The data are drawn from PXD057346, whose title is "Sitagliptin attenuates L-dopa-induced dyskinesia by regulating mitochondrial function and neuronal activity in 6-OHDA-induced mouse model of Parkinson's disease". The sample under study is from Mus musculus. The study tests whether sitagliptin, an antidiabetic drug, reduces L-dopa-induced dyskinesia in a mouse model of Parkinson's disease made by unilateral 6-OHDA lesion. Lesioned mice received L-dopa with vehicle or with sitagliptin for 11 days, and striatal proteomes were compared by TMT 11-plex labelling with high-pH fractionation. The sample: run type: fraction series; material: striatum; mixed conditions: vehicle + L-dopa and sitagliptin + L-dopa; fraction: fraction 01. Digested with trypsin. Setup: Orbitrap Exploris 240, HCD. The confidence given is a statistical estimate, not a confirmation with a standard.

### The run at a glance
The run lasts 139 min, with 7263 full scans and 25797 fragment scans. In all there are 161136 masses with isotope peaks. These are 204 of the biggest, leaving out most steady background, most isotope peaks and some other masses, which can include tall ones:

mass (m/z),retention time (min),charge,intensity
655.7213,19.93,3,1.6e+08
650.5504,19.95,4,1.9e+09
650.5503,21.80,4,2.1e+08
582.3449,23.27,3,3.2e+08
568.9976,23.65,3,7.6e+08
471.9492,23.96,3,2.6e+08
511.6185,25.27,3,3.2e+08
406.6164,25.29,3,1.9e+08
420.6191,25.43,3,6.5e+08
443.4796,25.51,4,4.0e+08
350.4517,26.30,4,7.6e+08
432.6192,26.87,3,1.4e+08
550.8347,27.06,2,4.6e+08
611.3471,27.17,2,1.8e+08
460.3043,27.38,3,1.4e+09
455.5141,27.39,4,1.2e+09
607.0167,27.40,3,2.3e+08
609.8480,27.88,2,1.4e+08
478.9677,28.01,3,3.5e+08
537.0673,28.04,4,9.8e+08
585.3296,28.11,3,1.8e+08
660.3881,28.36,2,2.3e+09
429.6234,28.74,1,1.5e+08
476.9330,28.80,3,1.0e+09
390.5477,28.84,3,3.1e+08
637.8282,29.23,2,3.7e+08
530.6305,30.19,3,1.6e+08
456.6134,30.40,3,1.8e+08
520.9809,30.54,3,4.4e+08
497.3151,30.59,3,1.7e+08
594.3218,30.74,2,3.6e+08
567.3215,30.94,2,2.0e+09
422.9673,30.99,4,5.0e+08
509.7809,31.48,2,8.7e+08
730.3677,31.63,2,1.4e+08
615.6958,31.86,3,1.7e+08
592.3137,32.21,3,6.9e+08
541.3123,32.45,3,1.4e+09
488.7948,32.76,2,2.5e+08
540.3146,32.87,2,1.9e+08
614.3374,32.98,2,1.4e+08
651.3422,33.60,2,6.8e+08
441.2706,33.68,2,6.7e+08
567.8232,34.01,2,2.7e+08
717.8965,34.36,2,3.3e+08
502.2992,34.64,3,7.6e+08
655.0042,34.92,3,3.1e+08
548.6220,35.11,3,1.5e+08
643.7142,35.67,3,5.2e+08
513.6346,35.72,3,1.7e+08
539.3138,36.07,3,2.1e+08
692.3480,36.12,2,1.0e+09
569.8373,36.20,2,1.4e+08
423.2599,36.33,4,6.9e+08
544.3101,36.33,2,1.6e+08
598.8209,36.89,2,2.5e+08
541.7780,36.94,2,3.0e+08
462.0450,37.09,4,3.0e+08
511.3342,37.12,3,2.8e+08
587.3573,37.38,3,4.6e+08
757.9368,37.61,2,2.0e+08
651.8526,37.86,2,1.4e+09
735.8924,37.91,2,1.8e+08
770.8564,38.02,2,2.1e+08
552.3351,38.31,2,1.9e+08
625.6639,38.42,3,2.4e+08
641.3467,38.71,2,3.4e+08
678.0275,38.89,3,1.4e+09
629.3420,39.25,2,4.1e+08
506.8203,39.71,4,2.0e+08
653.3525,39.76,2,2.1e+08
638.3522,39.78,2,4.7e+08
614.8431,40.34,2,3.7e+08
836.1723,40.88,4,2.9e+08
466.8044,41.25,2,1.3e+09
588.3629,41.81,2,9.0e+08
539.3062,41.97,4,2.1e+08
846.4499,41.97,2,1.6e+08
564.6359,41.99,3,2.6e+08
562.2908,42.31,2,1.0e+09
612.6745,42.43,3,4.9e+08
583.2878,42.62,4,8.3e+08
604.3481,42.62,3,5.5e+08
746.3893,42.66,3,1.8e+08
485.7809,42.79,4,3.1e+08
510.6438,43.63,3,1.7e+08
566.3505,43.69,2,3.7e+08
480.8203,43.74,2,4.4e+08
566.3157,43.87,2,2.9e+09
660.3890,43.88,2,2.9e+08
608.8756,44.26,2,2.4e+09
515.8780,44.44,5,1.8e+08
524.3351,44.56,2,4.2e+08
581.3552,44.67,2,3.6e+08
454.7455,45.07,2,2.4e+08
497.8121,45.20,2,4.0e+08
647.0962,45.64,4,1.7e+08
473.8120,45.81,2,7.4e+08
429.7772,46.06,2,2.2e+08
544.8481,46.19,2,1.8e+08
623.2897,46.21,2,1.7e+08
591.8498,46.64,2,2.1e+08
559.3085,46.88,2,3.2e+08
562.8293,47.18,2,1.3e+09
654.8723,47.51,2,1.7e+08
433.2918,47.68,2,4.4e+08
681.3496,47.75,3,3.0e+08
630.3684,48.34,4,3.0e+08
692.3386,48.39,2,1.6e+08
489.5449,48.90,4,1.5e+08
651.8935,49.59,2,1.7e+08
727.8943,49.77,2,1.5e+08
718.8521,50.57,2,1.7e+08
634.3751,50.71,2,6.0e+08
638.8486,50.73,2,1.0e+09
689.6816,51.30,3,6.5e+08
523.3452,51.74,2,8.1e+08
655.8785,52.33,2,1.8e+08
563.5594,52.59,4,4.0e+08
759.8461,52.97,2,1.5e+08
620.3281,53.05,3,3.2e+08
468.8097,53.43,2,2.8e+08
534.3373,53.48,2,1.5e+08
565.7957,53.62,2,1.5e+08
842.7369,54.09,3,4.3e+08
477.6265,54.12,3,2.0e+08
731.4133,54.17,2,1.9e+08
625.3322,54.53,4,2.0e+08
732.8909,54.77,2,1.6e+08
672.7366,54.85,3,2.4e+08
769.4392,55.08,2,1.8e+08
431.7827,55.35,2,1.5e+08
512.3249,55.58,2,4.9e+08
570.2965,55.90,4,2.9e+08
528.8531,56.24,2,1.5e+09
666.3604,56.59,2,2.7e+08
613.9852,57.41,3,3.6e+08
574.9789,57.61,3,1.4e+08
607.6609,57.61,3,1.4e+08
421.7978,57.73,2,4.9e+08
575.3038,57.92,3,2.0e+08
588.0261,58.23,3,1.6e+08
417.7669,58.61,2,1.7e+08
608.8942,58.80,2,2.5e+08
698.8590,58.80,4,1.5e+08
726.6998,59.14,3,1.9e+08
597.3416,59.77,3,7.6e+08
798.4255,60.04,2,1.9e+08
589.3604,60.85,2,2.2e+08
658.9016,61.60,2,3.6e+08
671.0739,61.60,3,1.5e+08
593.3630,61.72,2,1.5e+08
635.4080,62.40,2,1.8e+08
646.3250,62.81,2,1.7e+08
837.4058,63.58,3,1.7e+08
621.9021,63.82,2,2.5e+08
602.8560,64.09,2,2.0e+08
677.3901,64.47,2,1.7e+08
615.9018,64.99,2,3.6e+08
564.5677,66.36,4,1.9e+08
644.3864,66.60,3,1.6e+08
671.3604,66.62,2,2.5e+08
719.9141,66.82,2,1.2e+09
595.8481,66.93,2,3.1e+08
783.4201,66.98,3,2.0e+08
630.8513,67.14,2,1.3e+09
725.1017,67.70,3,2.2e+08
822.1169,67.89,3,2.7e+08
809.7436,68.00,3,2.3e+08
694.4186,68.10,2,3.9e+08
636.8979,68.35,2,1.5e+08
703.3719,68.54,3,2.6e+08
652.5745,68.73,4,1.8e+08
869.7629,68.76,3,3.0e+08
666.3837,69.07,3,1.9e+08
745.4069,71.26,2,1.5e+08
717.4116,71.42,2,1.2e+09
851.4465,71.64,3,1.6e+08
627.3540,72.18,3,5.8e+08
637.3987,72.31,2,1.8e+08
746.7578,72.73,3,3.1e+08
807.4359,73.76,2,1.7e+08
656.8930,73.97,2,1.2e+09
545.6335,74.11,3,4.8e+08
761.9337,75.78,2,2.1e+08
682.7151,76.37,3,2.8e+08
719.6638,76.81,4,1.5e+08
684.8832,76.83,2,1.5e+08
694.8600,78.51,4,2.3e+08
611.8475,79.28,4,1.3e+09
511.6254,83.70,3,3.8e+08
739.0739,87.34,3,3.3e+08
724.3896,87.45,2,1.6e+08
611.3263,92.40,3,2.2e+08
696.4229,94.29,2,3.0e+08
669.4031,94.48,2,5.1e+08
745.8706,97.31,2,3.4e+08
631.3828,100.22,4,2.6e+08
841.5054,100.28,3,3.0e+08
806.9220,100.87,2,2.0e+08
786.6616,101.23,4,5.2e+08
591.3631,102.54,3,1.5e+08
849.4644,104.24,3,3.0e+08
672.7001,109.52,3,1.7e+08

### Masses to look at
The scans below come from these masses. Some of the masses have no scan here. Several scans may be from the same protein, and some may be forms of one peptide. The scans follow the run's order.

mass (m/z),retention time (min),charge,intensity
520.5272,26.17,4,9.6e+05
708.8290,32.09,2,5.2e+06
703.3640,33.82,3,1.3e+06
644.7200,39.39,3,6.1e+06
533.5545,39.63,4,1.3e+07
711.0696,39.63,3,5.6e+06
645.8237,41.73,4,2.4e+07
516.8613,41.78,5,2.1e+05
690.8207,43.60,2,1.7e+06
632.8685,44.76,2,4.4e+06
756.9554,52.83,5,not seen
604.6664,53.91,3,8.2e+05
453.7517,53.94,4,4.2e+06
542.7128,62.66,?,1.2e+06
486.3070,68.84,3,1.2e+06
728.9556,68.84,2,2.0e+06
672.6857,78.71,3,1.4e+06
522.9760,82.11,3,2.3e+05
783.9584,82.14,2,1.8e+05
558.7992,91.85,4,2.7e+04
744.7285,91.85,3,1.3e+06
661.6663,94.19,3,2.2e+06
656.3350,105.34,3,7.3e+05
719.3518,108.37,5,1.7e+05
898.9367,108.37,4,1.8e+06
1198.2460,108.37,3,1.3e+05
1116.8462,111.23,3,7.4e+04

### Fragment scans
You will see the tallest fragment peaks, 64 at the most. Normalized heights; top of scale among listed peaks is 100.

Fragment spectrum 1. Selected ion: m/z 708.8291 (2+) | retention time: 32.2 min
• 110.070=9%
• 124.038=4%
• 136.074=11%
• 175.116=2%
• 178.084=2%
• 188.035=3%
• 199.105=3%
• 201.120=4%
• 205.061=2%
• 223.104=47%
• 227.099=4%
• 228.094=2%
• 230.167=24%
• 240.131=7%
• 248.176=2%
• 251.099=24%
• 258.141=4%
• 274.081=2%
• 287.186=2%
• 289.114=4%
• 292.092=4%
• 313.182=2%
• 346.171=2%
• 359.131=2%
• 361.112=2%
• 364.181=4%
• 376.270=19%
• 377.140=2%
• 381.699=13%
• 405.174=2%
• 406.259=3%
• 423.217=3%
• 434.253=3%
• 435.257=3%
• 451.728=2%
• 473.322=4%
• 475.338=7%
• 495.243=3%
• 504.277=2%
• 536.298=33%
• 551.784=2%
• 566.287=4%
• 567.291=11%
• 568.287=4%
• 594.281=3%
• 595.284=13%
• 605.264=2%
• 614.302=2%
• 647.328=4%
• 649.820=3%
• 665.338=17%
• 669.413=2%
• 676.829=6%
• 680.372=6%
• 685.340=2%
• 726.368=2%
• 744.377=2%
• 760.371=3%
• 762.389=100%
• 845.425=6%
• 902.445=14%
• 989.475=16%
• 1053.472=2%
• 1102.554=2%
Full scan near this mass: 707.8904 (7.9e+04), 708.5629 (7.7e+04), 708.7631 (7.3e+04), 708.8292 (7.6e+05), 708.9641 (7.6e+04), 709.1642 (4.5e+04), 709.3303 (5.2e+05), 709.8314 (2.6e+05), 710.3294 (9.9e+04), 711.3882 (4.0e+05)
Peak labels: y1 at 376.27; y2 at 536.30; y3 at 665.34; y4 at 762.39; y7 at 1053.47; b2 at 251.10; b3 at 364.18; y3-H2O at 647.33; y4-H2O at 744.38; y5-CH4SO at 845.43; y6-CH4SO at 902.45; y7-CH4SO at 989.48; y8-CH4SO at 1102.55; b3-H2O at 346.17; a2 at 223.10; p-CH4SO++ at 676.83; internal PE-CO at 199.11; internal LS at 201.12; internal GM(+15.99) at 205.06; internal PE at 227.10; internal LSG-H2O at 240.13; internal LSG at 258.14; internal SGM(+15.99)-H2O at 274.08; internal SGM(+15.99) at 292.09; internal LSGM(+15.99) at 405.17; immonium Y at 136.07; cleaved tag at 230.17
Candidate peptides:
- SYLSGM(+15.99)PEC(+57.02)K(+229.16) - 0.99

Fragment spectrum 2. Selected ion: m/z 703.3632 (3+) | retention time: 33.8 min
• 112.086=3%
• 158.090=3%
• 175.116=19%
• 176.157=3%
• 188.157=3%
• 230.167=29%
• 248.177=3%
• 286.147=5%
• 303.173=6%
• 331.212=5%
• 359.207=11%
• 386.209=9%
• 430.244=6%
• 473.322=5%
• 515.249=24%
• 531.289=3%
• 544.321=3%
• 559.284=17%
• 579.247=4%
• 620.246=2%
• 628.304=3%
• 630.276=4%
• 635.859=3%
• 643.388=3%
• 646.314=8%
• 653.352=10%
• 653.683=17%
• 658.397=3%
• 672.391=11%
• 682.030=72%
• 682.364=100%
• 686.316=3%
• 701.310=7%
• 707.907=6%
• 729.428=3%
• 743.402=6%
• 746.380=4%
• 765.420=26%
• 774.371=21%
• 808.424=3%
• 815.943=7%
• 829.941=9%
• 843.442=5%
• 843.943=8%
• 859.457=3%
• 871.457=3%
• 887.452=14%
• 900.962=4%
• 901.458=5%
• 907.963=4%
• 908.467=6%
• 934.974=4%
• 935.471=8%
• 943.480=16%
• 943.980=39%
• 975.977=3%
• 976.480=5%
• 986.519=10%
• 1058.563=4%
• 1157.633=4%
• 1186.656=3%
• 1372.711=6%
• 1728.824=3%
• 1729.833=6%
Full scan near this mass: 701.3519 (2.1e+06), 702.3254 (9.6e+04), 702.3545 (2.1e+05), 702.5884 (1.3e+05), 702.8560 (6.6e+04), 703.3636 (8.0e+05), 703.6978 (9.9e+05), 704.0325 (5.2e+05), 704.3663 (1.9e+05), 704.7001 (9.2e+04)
Peak labels: y1 at 175.12; y2 at 303.17; y4 at 579.25; b1 at 359.21; b2 at 430.24; b3 at 559.28; b4 at 646.31; b5 at 774.37; b6 at 887.45; b7 at 986.52; b8++ at 672.39; b9++ at 707.91; b10++ at 765.42; b11++ at 829.94; y1-NH3 at 158.09; y2-NH3 at 286.15; y3-CH4SO at 386.21; y4-CH4SO at 515.25; y5-CH4SO at 630.28; y6-CH4SO at 701.31; y7-CH4SO at 1058.56; y8-CH4SO at 1157.63; b4-H2O at 628.30; a1 at 331.21; a3 at 531.29; a5 at 746.38; a6 at 859.46; p-CH4SO+++ at 682.03; internal K(+229.16)AD at 544.32; internal VK(+229.16)AD at 643.39; immonium R-NH3 at 112.09; cleaved tag at 230.17; p-CH4SO+++ M+1 at 682.36
Candidate peptides:
- (+229.16)-EAESQLVK(+229.16)ADEM(+15.99)QR - 0.99

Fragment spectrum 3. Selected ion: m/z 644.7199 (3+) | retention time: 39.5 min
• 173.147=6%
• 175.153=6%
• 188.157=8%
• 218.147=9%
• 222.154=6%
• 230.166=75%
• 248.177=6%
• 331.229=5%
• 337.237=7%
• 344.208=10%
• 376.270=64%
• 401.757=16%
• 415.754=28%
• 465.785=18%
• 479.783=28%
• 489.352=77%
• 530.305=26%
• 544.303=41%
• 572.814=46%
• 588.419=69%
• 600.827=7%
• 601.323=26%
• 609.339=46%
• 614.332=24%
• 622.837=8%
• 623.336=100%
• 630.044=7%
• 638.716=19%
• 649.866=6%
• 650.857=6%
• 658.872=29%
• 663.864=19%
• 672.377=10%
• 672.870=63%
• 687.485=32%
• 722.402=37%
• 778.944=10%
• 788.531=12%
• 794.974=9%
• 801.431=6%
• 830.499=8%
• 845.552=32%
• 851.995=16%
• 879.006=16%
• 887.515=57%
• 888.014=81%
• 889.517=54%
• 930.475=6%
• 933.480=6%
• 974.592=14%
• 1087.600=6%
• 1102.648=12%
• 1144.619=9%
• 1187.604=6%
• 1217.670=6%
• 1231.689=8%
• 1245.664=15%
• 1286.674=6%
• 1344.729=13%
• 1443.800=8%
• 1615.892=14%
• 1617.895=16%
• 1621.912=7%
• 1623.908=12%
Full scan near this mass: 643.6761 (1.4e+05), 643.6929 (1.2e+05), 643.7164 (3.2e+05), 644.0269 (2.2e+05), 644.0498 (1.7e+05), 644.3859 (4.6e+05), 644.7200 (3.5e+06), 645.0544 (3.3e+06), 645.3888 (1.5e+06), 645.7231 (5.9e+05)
Peak labels: y1 at 376.27; y2 at 489.35; y3 at 588.42; y4 at 687.49; y5 at 788.53; y6 at 845.55; y7 at 974.59; y8 at 1102.65; y9 at 1231.69; y10++ at 794.97; b1 at 344.21; b3 at 830.50; b3++ at 415.75; b4++ at 479.78; b5 at 1087.60; b5++ at 544.30; b6 at 1144.62; b6++ at 572.81; b7 at 1245.66; b7++ at 623.34; b8 at 1344.73; b8++ at 672.87; b9 at 1443.80; b9++ at 722.40; b10++ at 778.94; b7-H2O++ at 614.33; b8-H2O++ at 663.86; a7 at 1217.67; p-H2O+++ at 638.72; cleaved tag at 230.17
Candidate peptides:
- (+229.16)-NK(+229.16)EQEGTVVLK(+229.16) - 0.99

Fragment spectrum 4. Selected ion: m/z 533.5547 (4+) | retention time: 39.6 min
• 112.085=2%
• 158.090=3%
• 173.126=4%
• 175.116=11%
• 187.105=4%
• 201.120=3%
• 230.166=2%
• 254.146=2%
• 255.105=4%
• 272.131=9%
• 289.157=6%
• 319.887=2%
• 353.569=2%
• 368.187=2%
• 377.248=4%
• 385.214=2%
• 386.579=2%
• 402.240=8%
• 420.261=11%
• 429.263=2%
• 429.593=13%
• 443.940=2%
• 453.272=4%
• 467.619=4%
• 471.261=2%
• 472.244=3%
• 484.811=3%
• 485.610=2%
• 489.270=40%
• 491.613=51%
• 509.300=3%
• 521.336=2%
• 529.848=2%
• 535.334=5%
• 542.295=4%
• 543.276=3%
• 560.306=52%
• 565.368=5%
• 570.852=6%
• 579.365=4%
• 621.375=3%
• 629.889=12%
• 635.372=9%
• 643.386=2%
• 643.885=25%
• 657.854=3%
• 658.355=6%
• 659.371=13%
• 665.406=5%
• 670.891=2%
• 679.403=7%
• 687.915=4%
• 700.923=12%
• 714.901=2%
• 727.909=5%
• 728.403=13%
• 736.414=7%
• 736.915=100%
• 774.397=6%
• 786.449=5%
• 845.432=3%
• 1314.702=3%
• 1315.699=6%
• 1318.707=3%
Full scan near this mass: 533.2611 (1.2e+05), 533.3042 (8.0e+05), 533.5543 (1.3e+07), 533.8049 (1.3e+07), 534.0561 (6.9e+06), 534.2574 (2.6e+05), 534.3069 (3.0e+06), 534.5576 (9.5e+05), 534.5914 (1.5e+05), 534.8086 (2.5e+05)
Peak labels: y1 at 175.12; y2 at 289.16; y3 at 402.24; y4 at 489.27; y5 at 560.31; y6 at 659.37; y7 at 774.40; y8 at 845.43; b6++ at 579.37; b6+++ at 386.58; b7++ at 643.89; b7+++ at 429.59; b8++ at 679.40; b8+++ at 453.27; b9++ at 736.92; b9+++ at 491.61; b10++ at 786.45; y1-NH3 at 158.09; y2-NH3 at 272.13; y3-NH3 at 385.21; y4-H2O at 471.26; y4-NH3 at 472.24; y5-H2O at 542.30; y5-NH3 at 543.28; b4-NH3++ at 484.81; b5-NH3++ at 535.33; b6-NH3++ at 570.85; b7-NH3++ at 635.37; b8-NH3++ at 670.89; b9-H2O++ at 727.91; b9-NH3++ at 728.40; internal SL-CO at 173.13; internal SL at 201.12; immonium R-NH3 at 112.09; cleaved tag at 230.17
Candidate peptides:
- (+229.16)-K(+229.16)LRETAEADVASLNR - 0.99

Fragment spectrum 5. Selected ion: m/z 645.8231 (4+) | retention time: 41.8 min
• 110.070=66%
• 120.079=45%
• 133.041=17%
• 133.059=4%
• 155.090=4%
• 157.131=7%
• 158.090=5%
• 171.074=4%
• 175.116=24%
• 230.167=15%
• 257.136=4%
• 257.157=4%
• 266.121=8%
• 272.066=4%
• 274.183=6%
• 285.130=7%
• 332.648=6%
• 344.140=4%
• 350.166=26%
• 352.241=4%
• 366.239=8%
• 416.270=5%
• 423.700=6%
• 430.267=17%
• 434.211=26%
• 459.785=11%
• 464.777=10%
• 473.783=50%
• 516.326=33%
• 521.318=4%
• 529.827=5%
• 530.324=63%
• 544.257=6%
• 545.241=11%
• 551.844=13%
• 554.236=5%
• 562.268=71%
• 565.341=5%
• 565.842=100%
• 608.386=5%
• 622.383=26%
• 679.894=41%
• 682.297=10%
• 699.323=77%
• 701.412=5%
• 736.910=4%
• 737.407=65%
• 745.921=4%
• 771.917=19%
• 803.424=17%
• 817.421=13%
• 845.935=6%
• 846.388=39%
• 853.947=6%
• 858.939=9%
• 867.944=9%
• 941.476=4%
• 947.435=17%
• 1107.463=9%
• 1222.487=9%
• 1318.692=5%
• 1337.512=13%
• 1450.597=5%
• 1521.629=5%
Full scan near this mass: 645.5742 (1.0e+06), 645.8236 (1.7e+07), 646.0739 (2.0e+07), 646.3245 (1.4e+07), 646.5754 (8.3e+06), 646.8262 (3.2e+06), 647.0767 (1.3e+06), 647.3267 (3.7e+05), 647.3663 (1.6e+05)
Peak labels: y1 at 175.12; y2 at 274.18; y3 at 434.21; y4 at 562.27; y5 at 699.32; y5++ at 350.17; y6 at 846.39; y6++ at 423.70; y7 at 947.44; y8 at 1107.46; y8++ at 554.24; y9 at 1222.49; y10 at 1337.51; y11 at 1450.60; y12 at 1521.63; b3++ at 366.24; b4++ at 430.27; b5++ at 473.78; b6++ at 530.32; b7++ at 565.84; b8++ at 622.38; b9++ at 679.89; b10++ at 737.41; b11++ at 817.42; b12++ at 867.94; b13++ at 941.48; y1-NH3 at 158.09; y2-NH3 at 257.16; y4-H2O at 544.26; y4-NH3 at 545.24; y5-NH3 at 682.30; b5-H2O++ at 464.78; b6-H2O++ at 521.32; b12-H2O++ at 858.94; internal FH-CO at 257.14; internal HQ at 266.12; internal FH at 285.13; internal IDD at 344.14; immonium H at 110.07; immonium F at 120.08; immonium C(cam) at 133.04; cleaved tag at 230.17
Candidate peptides:
- (+229.16)-SGK(+229.16)QSIAIDDC(+57.02)TFHQC(+57.02)VR - 0.99

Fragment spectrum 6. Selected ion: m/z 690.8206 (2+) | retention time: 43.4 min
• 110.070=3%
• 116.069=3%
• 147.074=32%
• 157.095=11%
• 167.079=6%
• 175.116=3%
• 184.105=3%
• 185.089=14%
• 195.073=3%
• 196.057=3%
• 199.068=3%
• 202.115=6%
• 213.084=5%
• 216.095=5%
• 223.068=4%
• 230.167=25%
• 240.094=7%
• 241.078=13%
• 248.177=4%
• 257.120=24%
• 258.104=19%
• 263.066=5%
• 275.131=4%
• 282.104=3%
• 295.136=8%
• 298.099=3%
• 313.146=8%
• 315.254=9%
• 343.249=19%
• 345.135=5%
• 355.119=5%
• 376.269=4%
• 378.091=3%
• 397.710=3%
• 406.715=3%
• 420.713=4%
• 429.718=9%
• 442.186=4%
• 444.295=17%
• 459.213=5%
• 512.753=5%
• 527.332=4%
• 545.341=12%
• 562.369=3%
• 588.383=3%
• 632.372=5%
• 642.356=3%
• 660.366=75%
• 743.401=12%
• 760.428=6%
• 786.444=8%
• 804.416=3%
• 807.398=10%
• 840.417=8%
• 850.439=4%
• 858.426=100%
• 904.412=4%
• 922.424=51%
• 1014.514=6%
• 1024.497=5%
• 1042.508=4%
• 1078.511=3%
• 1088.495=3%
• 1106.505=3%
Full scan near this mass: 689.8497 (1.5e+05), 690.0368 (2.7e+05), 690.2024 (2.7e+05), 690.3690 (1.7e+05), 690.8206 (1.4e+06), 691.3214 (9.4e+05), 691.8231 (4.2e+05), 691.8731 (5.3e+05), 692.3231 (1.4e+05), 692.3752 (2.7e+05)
Peak labels: y1 at 147.07; y2 at 275.13; y4 at 459.21; b1 at 343.25; b2 at 444.30; b3 at 545.34; b4 at 660.37; b5 at 807.40; b6 at 922.42; b8 at 1106.51; y2-H2O at 257.12; y2-NH3 at 258.10; y3-NH3 at 345.14; y4-NH3 at 442.19; b3-H2O at 527.33; b4-H2O at 642.36; b5-CH4SO at 743.40; b6-CH4SO at 858.43; b6-H2O at 904.41; b8-CH4SO at 1042.51; b8-H2O at 1088.50; a1 at 315.25; a4 at 632.37; a8 at 1078.51; internal PS-CO at 157.10; internal PS-H2O at 167.08; internal PS at 185.09; internal DP at 213.08; internal SQ at 216.10; internal DM(+15.99) at 263.07; internal PSQ-H2O at 295.14; internal PSQ at 313.15; internal DM(+15.99)D at 378.09; cleaved tag at 230.17
Candidate peptides:
- (+229.16)-LTTDM(+15.99)DPSQQ - 0.99

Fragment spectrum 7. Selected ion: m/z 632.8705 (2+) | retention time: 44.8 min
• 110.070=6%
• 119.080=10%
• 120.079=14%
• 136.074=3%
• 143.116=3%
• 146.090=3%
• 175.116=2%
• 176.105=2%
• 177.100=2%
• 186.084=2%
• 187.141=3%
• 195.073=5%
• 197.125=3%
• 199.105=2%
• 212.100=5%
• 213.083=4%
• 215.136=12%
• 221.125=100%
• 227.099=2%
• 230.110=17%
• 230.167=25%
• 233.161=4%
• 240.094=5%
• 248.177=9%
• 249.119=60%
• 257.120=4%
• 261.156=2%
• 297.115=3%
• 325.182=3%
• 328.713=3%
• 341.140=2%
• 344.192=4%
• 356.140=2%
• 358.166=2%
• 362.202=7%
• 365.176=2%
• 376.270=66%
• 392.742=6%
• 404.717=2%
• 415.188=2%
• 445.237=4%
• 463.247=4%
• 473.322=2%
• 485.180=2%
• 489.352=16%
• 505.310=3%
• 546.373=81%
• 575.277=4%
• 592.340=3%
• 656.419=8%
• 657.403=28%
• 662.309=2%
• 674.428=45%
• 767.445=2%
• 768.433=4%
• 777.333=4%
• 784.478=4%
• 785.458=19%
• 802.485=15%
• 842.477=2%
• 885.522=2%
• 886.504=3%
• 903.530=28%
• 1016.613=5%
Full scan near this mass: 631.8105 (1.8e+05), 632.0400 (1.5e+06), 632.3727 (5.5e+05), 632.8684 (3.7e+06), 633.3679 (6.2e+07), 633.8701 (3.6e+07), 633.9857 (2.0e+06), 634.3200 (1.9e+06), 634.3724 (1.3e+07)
Peak labels: y1 at 376.27; y2 at 489.35; y3 at 546.37; y4 at 674.43; y5 at 802.49; y6 at 903.53; y7 at 1016.61; b2 at 249.12; b3 at 362.20; b4 at 463.25; y4-H2O at 656.42; y4-NH3 at 657.40; y5-NH3 at 785.46; y6-H2O at 885.52; y6-NH3 at 886.50; b3-H2O at 344.19; b4-H2O at 445.24; a2 at 221.13; internal QG at 186.08; internal IT-CO at 187.14; internal IT-H2O at 197.13; internal TQ-H2O at 212.10; internal IT at 215.14; internal TQ at 230.11; internal FI-CO at 233.16; internal QQ at 257.12; internal FI at 261.16; internal TQQ at 358.17; internal TQQG at 415.19; immonium F at 120.08; cleaved tag at 230.17
Candidate peptides:
- TFITQQGIK(+229.16) - 0.99

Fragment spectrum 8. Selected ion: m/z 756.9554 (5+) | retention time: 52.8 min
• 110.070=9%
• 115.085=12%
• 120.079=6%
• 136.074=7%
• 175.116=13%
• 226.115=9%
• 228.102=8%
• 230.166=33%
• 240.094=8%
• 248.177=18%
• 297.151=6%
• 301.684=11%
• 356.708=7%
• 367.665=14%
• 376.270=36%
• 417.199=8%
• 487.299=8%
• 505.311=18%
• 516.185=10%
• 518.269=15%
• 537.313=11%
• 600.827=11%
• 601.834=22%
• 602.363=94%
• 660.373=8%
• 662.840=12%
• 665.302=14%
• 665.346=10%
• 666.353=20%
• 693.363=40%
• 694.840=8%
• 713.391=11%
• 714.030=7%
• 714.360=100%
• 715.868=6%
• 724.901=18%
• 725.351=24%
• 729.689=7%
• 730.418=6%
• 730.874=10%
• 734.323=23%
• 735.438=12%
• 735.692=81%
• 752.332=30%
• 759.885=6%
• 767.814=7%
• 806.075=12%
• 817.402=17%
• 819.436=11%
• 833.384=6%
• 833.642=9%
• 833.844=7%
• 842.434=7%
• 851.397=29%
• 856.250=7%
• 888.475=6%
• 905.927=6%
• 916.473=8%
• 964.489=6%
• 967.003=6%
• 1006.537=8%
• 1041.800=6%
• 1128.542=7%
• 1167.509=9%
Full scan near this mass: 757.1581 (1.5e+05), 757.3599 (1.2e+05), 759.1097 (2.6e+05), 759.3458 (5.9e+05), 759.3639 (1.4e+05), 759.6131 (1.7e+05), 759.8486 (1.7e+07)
Peak labels: y1 at 376.27; y2 at 505.31; y3 at 602.36; y3++ at 301.68; y4 at 730.42; b4 at 518.27; b5 at 665.30; b6 at 752.33; b7 at 851.40; b8 at 964.49; b16++ at 905.93; y2-H2O at 487.30; y4-NH3 at 713.39; y4-H2O++ at 356.71; b6-H2O at 734.32; b7-H2O at 833.38; internal PSSED at 516.19; cleaved tag at 230.17
Candidate peptides:
- (+229.16)-SGSGM(+15.99)SVISSSSVDQRLPEEPSSEDEQQPEK(+229.16) - 0.90

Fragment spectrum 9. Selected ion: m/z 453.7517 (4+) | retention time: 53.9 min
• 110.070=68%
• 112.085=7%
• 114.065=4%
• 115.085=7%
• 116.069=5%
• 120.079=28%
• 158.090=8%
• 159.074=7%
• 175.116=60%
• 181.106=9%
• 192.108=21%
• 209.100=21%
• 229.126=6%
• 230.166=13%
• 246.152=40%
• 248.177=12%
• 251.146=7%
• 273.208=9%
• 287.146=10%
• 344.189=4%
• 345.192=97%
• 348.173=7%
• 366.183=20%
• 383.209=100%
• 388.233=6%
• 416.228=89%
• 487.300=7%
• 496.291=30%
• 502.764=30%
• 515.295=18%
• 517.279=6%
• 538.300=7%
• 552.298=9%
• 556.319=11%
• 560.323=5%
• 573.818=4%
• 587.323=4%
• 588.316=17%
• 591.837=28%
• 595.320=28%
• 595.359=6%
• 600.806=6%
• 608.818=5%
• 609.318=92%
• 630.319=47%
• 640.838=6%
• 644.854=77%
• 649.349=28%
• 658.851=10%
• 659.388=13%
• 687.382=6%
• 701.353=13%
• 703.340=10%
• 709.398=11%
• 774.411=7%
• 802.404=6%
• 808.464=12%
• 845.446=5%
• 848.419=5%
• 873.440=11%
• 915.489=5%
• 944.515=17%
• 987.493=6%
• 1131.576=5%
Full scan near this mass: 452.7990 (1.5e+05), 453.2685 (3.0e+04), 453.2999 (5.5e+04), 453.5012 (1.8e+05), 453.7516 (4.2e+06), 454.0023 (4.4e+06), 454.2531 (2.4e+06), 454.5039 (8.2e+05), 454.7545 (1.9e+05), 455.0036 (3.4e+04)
Peak labels: y1 at 175.12; y2 at 246.15; y3 at 383.21; y3++ at 192.11; y4 at 496.29; y5 at 595.36; y6 at 709.40; y7 at 808.46; y9++ at 556.32; y10++ at 591.84; y11++ at 649.35; b1 at 345.19; b2 at 416.23; b3 at 515.30; b4 at 630.32; b5 at 701.35; b6 at 848.42; b7++ at 502.76; b8++ at 552.30; b9++ at 609.32; b10++ at 658.85; y1-NH3 at 158.09; y2-NH3 at 229.13; y3-NH3 at 366.18; y11-NH3++ at 640.84; b7-NH3 at 987.49; b9-NH3++ at 600.81; a2 at 388.23; a3 at 487.30; internal HA-CO at 181.11; internal HA at 209.10; internal IH at 251.15; internal FRVN at 517.28; immonium H at 110.07; immonium R-NH3 at 112.09; immonium F at 120.08; cleaved tag at 230.17
Candidate peptides:
- (+229.16)-N(+0.98)AVDAFRVNVIHAR - 0.99

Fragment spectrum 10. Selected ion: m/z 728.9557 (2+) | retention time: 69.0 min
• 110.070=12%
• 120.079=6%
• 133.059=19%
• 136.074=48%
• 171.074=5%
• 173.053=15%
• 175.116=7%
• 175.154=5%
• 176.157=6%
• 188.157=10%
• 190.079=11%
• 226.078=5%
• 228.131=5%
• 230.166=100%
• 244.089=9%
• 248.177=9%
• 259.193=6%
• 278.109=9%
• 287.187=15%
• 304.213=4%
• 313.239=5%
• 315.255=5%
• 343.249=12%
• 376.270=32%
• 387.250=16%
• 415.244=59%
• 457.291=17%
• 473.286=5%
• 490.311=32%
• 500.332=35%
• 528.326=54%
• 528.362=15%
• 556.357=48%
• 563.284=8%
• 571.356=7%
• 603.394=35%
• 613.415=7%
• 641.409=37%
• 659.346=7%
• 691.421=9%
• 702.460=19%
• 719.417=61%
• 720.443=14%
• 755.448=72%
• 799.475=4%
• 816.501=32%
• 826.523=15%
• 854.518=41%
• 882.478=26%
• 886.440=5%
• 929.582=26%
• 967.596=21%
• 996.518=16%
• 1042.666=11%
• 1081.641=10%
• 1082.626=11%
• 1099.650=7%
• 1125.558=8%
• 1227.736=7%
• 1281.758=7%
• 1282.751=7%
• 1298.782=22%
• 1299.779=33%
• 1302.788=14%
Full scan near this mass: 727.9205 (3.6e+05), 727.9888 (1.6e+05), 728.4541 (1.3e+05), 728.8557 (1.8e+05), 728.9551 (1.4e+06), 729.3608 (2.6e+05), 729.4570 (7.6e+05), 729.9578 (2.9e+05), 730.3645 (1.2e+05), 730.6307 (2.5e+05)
Peak labels: y1 at 376.27; y2 at 490.31; y3 at 603.39; y4 at 702.46; y5 at 816.50; y6 at 929.58; y7 at 1042.67; b1 at 287.19; b2 at 415.24; b3 at 528.33; b4 at 641.41; b5 at 755.45; b6 at 854.52; b7 at 967.60; b8 at 1081.64; y2-NH3 at 473.29; y5-NH3 at 799.48; a1 at 259.19; a2 at 387.25; a3 at 500.33; a4 at 613.42; a6 at 826.52; p-NH3++ at 720.44; internal IN at 228.13; cleaved tag at 230.17
Candidate peptides:
- (+229.16)-GQIINVLNK(+229.16) - 0.99

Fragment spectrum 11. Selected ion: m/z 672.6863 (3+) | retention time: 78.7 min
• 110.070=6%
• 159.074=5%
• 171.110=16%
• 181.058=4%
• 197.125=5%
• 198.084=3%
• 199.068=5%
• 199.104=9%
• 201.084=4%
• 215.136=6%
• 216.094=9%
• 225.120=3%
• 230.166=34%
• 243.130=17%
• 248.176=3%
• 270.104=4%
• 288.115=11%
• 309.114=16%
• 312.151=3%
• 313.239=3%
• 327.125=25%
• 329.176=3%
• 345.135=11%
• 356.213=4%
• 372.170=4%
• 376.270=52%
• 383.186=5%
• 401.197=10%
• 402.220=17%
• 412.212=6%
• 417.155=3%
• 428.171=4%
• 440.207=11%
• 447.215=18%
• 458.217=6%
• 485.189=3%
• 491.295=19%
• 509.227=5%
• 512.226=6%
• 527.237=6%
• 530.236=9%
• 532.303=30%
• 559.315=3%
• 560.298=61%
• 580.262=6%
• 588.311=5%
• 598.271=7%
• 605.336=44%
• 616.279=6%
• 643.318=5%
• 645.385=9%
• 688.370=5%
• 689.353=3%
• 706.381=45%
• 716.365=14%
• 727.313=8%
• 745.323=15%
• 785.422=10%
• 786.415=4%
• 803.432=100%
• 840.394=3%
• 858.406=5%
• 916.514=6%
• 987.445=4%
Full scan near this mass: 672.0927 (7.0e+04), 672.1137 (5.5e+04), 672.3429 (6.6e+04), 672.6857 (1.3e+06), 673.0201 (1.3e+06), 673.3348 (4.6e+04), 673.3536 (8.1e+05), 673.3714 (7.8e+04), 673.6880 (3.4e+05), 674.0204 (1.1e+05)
Peak labels: y1 at 376.27; y2 at 491.30; y3 at 605.34; y4 at 706.38; y5 at 803.43; y5++ at 402.22; y6 at 916.51; b3 at 345.14; b4 at 458.22; b6 at 616.28; b7 at 745.32; b8 at 858.41; b9 at 987.45; y3-NH3 at 588.31; y4-H2O at 688.37; y4-NH3 at 689.35; y5-H2O at 785.42; b2-H2O at 199.07; b3-H2O at 327.13; b4-H2O at 440.21; b5-H2O at 527.24; b6-H2O at 598.27; b7-H2O at 727.31; b8-H2O at 840.39; internal SA at 159.07; internal PT-CO at 171.11; internal SQ-H2O at 198.08; internal PT at 199.10; internal AE at 201.08; internal EI-CO at 215.14; internal SQ at 216.09; internal EI-H2O at 225.12; internal EI at 243.13; internal SAE-H2O at 270.10; internal SAE at 288.12; internal SQI at 329.18; internal IEL at 356.21; internal EIE at 372.17; internal ISAE at 401.20; internal PTND at 428.17; cleaved tag at 230.17
Candidate peptides:
- ESQISAEIELLPTNDK(+229.16) - 0.99

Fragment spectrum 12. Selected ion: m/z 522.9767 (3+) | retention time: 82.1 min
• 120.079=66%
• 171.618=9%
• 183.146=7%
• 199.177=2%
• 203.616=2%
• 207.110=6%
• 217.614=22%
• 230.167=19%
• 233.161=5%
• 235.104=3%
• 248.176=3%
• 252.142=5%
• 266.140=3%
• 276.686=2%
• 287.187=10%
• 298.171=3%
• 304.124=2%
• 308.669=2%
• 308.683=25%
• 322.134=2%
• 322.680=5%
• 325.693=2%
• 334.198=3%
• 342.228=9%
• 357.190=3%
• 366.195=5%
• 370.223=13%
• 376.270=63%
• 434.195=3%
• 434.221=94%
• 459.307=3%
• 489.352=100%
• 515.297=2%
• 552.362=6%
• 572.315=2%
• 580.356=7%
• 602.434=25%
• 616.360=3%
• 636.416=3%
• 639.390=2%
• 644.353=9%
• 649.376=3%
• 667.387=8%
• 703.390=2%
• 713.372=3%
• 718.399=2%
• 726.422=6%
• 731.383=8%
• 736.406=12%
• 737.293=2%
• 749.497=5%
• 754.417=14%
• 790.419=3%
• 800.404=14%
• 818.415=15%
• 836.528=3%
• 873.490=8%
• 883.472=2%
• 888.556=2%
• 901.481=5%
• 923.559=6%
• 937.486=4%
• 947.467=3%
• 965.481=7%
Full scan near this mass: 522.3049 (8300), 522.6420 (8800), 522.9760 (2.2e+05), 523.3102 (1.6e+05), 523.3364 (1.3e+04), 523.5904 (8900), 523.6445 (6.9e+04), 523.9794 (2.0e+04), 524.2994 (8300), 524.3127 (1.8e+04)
Peak labels: y1 at 376.27; y2 at 489.35; y3 at 602.43; y4 at 749.50; y5 at 836.53; y6 at 923.56; b1 at 287.19; b2 at 434.22; b4 at 644.35; b5 at 731.38; b6 at 818.42; b7 at 965.48; b2-CH4SO at 370.22; b4-CH4SO at 580.36; b5-CH4SO at 667.39; b5-H2O at 713.37; b6-CH4SO at 754.42; b6-H2O at 800.40; b7-CH4SO at 901.48; b7-H2O at 947.47; a4 at 616.36; a5 at 703.39; a6 at 790.42; a7 at 937.49; internal SF-CO at 207.11; internal SF at 235.10; internal PLS at 298.17; internal SSF-H2O at 304.12; internal SSF at 322.13; immonium F at 120.08; cleaved tag at 230.17
Candidate peptides:
- (+229.16)-GM(+15.99)PLSSFILK(+229.16) - 0.95

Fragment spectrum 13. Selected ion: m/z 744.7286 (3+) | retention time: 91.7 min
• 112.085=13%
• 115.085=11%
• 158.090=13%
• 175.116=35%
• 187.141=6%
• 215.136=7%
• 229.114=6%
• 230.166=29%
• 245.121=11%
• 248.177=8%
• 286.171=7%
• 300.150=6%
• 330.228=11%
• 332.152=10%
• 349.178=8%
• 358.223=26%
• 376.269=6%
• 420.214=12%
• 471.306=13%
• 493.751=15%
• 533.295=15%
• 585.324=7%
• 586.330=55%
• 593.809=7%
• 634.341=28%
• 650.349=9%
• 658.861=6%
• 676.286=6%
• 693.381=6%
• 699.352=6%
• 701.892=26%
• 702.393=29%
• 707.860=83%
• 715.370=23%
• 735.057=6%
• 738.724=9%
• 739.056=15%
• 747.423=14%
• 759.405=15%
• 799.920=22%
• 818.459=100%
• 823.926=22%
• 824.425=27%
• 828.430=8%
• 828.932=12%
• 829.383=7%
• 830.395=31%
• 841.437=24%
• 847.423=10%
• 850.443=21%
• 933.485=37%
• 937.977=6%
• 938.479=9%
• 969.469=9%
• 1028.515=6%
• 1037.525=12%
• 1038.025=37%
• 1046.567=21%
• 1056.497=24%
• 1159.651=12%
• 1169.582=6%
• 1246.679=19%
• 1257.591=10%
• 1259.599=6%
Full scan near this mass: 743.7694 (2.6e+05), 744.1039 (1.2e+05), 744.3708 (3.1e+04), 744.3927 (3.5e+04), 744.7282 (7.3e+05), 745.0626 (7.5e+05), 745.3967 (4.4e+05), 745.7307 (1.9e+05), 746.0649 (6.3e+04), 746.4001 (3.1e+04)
Peak labels: y1 at 175.12; y3 at 349.18; y4 at 420.21; y5 at 533.30; y6 at 634.34; y7 at 747.42; y8 at 818.46; y9 at 933.49; y10 at 1046.57; y11 at 1159.65; y12 at 1246.68; y13++ at 701.89; y14++ at 759.41; y15++ at 823.93; y17++ at 937.98; b1 at 358.22; b2 at 471.31; b3 at 586.33; b4 at 715.37; b5 at 830.40; b6++ at 493.75; b8++ at 593.81; b9++ at 650.35; b10++ at 707.86; b12++ at 799.92; b13++ at 850.44; y1-NH3 at 158.09; y2-NH3 at 245.12; y3-NH3 at 332.15; y13-NH3++ at 693.38; b6-NH3 at 969.47; b7-NH3 at 1056.50; b8-NH3 at 1169.58; b10-NH3++ at 699.35; b13-H2O++ at 841.44; a1 at 330.23; p-H2O+++ at 738.72; p-NH3+++ at 739.06; internal LT-CO at 187.14; internal LT at 215.14; internal LD at 229.11; internal ALT at 286.17; internal LDA at 300.15; immonium R-NH3 at 112.09; cleaved tag at 230.17; y13++ M+1 at 702.39; y15++ M+1 at 824.43; y17++ M+1 at 938.48
Candidate peptides:
- (+229.16)-QLDEDRSLLDALTLASSR - 0.99

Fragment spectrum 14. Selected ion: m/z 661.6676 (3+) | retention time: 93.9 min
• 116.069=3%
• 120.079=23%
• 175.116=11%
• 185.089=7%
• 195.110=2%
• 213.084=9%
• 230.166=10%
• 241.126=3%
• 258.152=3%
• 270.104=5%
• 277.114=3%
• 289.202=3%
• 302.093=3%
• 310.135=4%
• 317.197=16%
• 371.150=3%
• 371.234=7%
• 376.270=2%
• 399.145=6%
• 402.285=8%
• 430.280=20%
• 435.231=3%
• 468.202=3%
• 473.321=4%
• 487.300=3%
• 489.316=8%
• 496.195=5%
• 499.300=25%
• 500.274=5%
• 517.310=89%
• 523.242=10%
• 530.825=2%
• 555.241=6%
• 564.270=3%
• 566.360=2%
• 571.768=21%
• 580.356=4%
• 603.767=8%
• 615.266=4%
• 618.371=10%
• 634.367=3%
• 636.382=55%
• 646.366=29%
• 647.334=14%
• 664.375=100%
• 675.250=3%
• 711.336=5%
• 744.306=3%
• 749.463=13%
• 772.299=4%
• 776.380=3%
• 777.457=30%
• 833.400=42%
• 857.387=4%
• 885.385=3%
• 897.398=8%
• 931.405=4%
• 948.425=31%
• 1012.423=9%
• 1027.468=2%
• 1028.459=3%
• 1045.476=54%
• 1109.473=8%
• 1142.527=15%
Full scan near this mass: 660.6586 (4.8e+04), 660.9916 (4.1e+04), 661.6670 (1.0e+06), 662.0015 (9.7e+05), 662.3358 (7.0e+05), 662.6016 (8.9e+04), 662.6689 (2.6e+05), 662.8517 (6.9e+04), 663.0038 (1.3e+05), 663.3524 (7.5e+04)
Peak labels: y1 at 175.12; y3 at 435.23; y4 at 564.27; y5 at 711.34; y7 at 897.40; y8 at 1012.42; y9 at 1109.47; y9++ at 555.24; y10++ at 603.77; b1 at 317.20; b2 at 430.28; b3 at 517.31; b4 at 664.38; b5 at 777.46; y2-CH4SO at 258.15; y3-CH4SO at 371.23; y4-CH4SO at 500.27; y6-CH4SO at 776.38; y7-CH4SO at 833.40; y8-CH4SO at 948.43; y9-CH4SO at 1045.48; y9-CH4SO++ at 523.24; y10-CH4SO at 1142.53; y10-CH4SO++ at 571.77; b3-H2O at 499.30; b4-H2O at 646.37; a1 at 289.20; a2 at 402.29; a3 at 489.32; a4 at 636.38; a5 at 749.46; internal PD-CO at 185.09; internal PP at 195.11; internal PD at 213.08; internal PDG at 270.10; internal EF at 277.11; internal DGE at 302.09; internal PPD at 310.14; internal PDGE at 399.15; internal PPDGE at 496.20; internal PDGEFE at 675.25; immonium F at 120.08; cleaved tag at 230.17
Candidate peptides:
- (+229.16)-SISFIPPDGEFELM(+15.99)R - 0.99

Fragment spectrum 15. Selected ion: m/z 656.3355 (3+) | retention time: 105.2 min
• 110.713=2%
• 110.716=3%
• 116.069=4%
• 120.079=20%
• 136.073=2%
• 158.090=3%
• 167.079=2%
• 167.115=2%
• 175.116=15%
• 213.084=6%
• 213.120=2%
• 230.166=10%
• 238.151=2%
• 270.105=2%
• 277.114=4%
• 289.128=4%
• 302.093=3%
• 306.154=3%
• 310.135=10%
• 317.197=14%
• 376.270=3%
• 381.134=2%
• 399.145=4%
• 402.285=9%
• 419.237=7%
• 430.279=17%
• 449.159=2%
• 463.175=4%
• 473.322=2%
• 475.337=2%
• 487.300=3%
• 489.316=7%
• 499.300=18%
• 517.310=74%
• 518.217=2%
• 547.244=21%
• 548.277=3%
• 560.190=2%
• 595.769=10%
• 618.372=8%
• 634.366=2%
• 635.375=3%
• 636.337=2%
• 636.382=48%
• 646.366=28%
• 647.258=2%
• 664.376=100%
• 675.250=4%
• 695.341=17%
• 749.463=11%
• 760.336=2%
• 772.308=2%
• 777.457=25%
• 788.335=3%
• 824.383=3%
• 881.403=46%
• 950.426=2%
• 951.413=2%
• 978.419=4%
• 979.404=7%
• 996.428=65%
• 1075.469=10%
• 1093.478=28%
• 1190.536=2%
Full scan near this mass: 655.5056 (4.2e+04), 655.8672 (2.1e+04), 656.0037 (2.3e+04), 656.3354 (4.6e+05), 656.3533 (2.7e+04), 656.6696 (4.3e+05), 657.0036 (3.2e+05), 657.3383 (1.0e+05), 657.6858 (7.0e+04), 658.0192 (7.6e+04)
Compared with scan 14, this peptide measures about 16.00 Da lighter. Recurring here: that scan's b1, b2, b3, b4, b5 and y1. Shifted by that mass: that scan's y3 to 419.24, y4 to 548.28, y5 to 695.34, y7 to 881.40, y8 to 996.43.
Peak labels: y1 at 175.12; y2 at 306.15; y3 at 419.24; y4 at 548.28; y5 at 695.34; y6 at 824.38; y7 at 881.40; y8 at 996.43; y9 at 1093.48; y9++ at 547.24; y10 at 1190.54; y10++ at 595.77; b1 at 317.20; b2 at 430.28; b3 at 517.31; b4 at 664.38; b5 at 777.46; y1-NH3 at 158.09; y2-NH3 at 289.13; y8-H2O at 978.42; y8-NH3 at 979.40; y9-H2O at 1075.47; b3-H2O at 499.30; b4-H2O at 646.37; a2 at 402.29; a3 at 489.32; a4 at 636.38; a5 at 749.46; internal PD at 213.08; internal PDG at 270.11; internal EF at 277.11; internal DGE at 302.09; internal PPD at 310.14; internal PDGE at 399.15; internal DGEF at 449.16; internal GEFE at 463.18; internal PDGEFE at 675.25; immonium F at 120.08; cleaved tag at 230.17
Candidate peptides:
- (+229.16)-SISFIPPDGEFELMR - 0.99

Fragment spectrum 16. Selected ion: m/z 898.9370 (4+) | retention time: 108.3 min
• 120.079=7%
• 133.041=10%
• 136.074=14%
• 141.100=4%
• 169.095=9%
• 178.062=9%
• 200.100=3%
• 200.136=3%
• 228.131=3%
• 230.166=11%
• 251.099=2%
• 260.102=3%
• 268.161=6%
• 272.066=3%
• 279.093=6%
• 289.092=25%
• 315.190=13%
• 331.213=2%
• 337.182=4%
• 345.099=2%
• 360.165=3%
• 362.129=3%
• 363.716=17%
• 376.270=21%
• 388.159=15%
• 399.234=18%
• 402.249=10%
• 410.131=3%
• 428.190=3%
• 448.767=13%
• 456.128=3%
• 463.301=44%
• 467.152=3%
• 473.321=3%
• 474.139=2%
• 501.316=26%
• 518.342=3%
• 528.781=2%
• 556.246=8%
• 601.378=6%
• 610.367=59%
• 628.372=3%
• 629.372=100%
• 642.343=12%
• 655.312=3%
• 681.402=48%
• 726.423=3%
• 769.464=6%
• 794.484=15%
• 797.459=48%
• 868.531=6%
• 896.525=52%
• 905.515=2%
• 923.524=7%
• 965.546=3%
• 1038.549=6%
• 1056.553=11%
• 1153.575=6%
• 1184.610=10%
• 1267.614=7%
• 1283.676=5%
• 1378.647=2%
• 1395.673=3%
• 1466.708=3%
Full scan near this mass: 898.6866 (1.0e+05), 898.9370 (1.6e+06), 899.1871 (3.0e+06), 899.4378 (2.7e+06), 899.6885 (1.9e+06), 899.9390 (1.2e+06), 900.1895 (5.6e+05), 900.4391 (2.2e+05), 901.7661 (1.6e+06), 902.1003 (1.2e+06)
Peak labels: y1 at 376.27; y2 at 463.30; y3 at 610.37; y4 at 681.40; y5 at 794.48; y6 at 923.52; y7 at 1038.55; y8 at 1153.58; y9 at 1267.61; y10 at 1395.67; y11 at 1466.71; b1 at 331.21; b2 at 402.25; b3 at 501.32; b4 at 629.37; b5 at 726.42; b6 at 797.46; b7 at 896.53; b8 at 1056.55; b9 at 1184.61; b10 at 1283.68; y6-H2O at 905.52; y10-NH3 at 1378.65; a3 at 473.32; a4 at 601.38; a6 at 769.46; a7 at 868.53; internal PA-CO at 141.10; internal PA at 169.10; internal AQ at 200.10; internal VQ-CO at 200.14; internal VQ at 228.13; internal YD-CO at 251.10; internal VC(+57.02) at 260.10; internal PAV at 268.16; internal YD at 279.09; internal C(+57.02)Q at 289.09; internal NDD at 345.10; internal VC(+57.02)Q at 388.16; internal MYD at 410.13; internal PAVC(+57.02) at 428.19; internal GMYD at 467.15; internal NDDE at 474.14; internal PAVC(+57.02)Q at 556.25; internal PAVC(+57.02)QV at 655.31; immonium F at 120.08; immonium C(cam) at 133.04; immonium Y at 136.07; cleaved tag at 230.17
Candidate peptides:
- (+229.16)-TAVQPAVC(+57.02)QVIGMYDYTAQNDDELAFSK(+229.16) - 0.99

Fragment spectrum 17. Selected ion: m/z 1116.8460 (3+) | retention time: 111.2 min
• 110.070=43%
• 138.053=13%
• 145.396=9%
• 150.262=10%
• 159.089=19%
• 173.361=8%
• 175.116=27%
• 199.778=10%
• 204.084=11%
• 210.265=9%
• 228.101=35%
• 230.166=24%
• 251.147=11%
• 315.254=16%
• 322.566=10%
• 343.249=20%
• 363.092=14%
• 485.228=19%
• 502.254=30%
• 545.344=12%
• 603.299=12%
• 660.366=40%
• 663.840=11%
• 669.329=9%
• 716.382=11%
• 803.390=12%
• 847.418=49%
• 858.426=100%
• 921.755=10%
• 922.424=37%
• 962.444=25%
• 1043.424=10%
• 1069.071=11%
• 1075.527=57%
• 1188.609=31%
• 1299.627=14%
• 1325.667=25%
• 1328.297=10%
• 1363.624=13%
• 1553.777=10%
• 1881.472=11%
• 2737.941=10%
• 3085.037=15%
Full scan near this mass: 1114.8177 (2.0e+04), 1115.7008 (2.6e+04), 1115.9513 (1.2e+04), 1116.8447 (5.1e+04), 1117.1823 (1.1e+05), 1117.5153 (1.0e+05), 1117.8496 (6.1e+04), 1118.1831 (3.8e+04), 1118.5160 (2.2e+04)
Against scan 6, this peptide measures about 1967.89 Da heavier. Recurring here: scan 6's b1, b3, b4 and b6.
Peak labels: y1 at 175.12; y4 at 502.25; y5 at 603.30; y6 at 716.38; y7 at 847.42; y8 at 962.44; y9 at 1075.53; y10 at 1188.61; y11 at 1325.67; y13 at 1553.78; b1 at 343.25; b3 at 545.34; b4 at 660.37; b6 at 922.42; y4-NH3 at 485.23; b6-CH4SO at 858.43; a1 at 315.25; internal LH at 251.15; internal C(+57.02)SD at 363.09; immonium H at 110.07; immonium W at 159.09; cleaved tag at 230.17
Candidate peptides:
- (+229.16)-LTTDM(+15.99)DPSQQWC(+57.02)SDLHLLDMLTPTER - 0.99

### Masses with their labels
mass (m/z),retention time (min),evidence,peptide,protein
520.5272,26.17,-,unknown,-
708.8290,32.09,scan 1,SYLSGM(+15.99)PEC(+57.02)K(+229.16),Ap2m1
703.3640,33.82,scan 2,(+229.16)-EAESQLVK(+229.16)ADEM(+15.99)QR,Dnajc3
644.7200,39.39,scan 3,(+229.16)-NK(+229.16)EQEGTVVLK(+229.16),Itsn1
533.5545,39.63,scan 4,(+229.16)-K(+229.16)LRETAEADVASLNR,a variant or close relative of Tpm3
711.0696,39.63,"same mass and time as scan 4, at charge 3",(+229.16)-K(+229.16)LRETAEADVASLNR,a variant or close relative of Tpm3
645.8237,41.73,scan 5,(+229.16)-SGK(+229.16)QSIAIDDC(+57.02)TFHQC(+57.02)VR,Ap2m1
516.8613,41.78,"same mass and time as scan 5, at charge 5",(+229.16)-SGK(+229.16)QSIAIDDC(+57.02)TFHQC(+57.02)VR,Ap2m1
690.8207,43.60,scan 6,(+229.16)-LTTDM(+15.99)DPSQQ,Itsn1
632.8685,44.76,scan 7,TFITQQGIK(+229.16),Ap2m1
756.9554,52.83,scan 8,(+229.16)-SGSGM(+15.99)SVISSSSVDQRLPEEPSSEDEQQPEK(+229.16),Itsn1
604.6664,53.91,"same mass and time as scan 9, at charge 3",(+229.16)-N(+0.98)AVDAFRVNVIHAR,Ap2m1
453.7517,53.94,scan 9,(+229.16)-N(+0.98)AVDAFRVNVIHAR,Ap2m1
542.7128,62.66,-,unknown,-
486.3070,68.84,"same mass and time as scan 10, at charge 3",(+229.16)-GQIINVLNK(+229.16),Itsn1
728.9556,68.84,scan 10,(+229.16)-GQIINVLNK(+229.16),Itsn1
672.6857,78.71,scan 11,ESQISAEIELLPTNDK(+229.16),Ap2m1
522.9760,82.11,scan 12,(+229.16)-GM(+15.99)PLSSFILK(+229.16),Itsn1 (or a close relative)
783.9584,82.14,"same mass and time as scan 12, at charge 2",(+229.16)-GM(+15.99)PLSSFILK(+229.16),Itsn1 (or a close relative)
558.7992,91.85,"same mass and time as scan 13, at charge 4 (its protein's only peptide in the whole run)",(+229.16)-QLDEDRSLLDALTLASSR,Kcnj11 (rests on one peptide)
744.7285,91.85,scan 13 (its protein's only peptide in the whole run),(+229.16)-QLDEDRSLLDALTLASSR,Kcnj11 (rests on one peptide)
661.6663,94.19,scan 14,(+229.16)-SISFIPPDGEFELM(+15.99)R,Ap2m1
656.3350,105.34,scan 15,(+229.16)-SISFIPPDGEFELMR,Ap2m1
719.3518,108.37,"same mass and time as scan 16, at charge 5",(+229.16)-TAVQPAVC(+57.02)QVIGMYDYTAQNDDELAFSK(+229.16),Itsn1
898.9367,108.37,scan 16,(+229.16)-TAVQPAVC(+57.02)QVIGMYDYTAQNDDELAFSK(+229.16),Itsn1
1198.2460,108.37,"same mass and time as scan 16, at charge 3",(+229.16)-TAVQPAVC(+57.02)QVIGMYDYTAQNDDELAFSK(+229.16),Itsn1
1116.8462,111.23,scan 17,(+229.16)-LTTDM(+15.99)DPSQQWC(+57.02)SDLHLLDMLTPTER,Itsn1

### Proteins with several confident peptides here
- Scans 1, 5, 7, 9, 11, 14 and 15: 6 peptides of AP-2 complex subunit mu (Ap2m1, P84091). These scans cover residues 27-40, 131-139, 204-213, 236-253, 262-276 and 363-378 of its 435 residues.
- Scans 3, 6, 8, 10, 12, 16 and 17: 7 peptides of Intersectin-1 (Itsn1, Q9Z0R4). These scans cover residues 313-343, 461-471, 1144-1180, 1204-1229 and 1361-1370 of its 1714 residues. 1 of the peptides could also come from a close relative.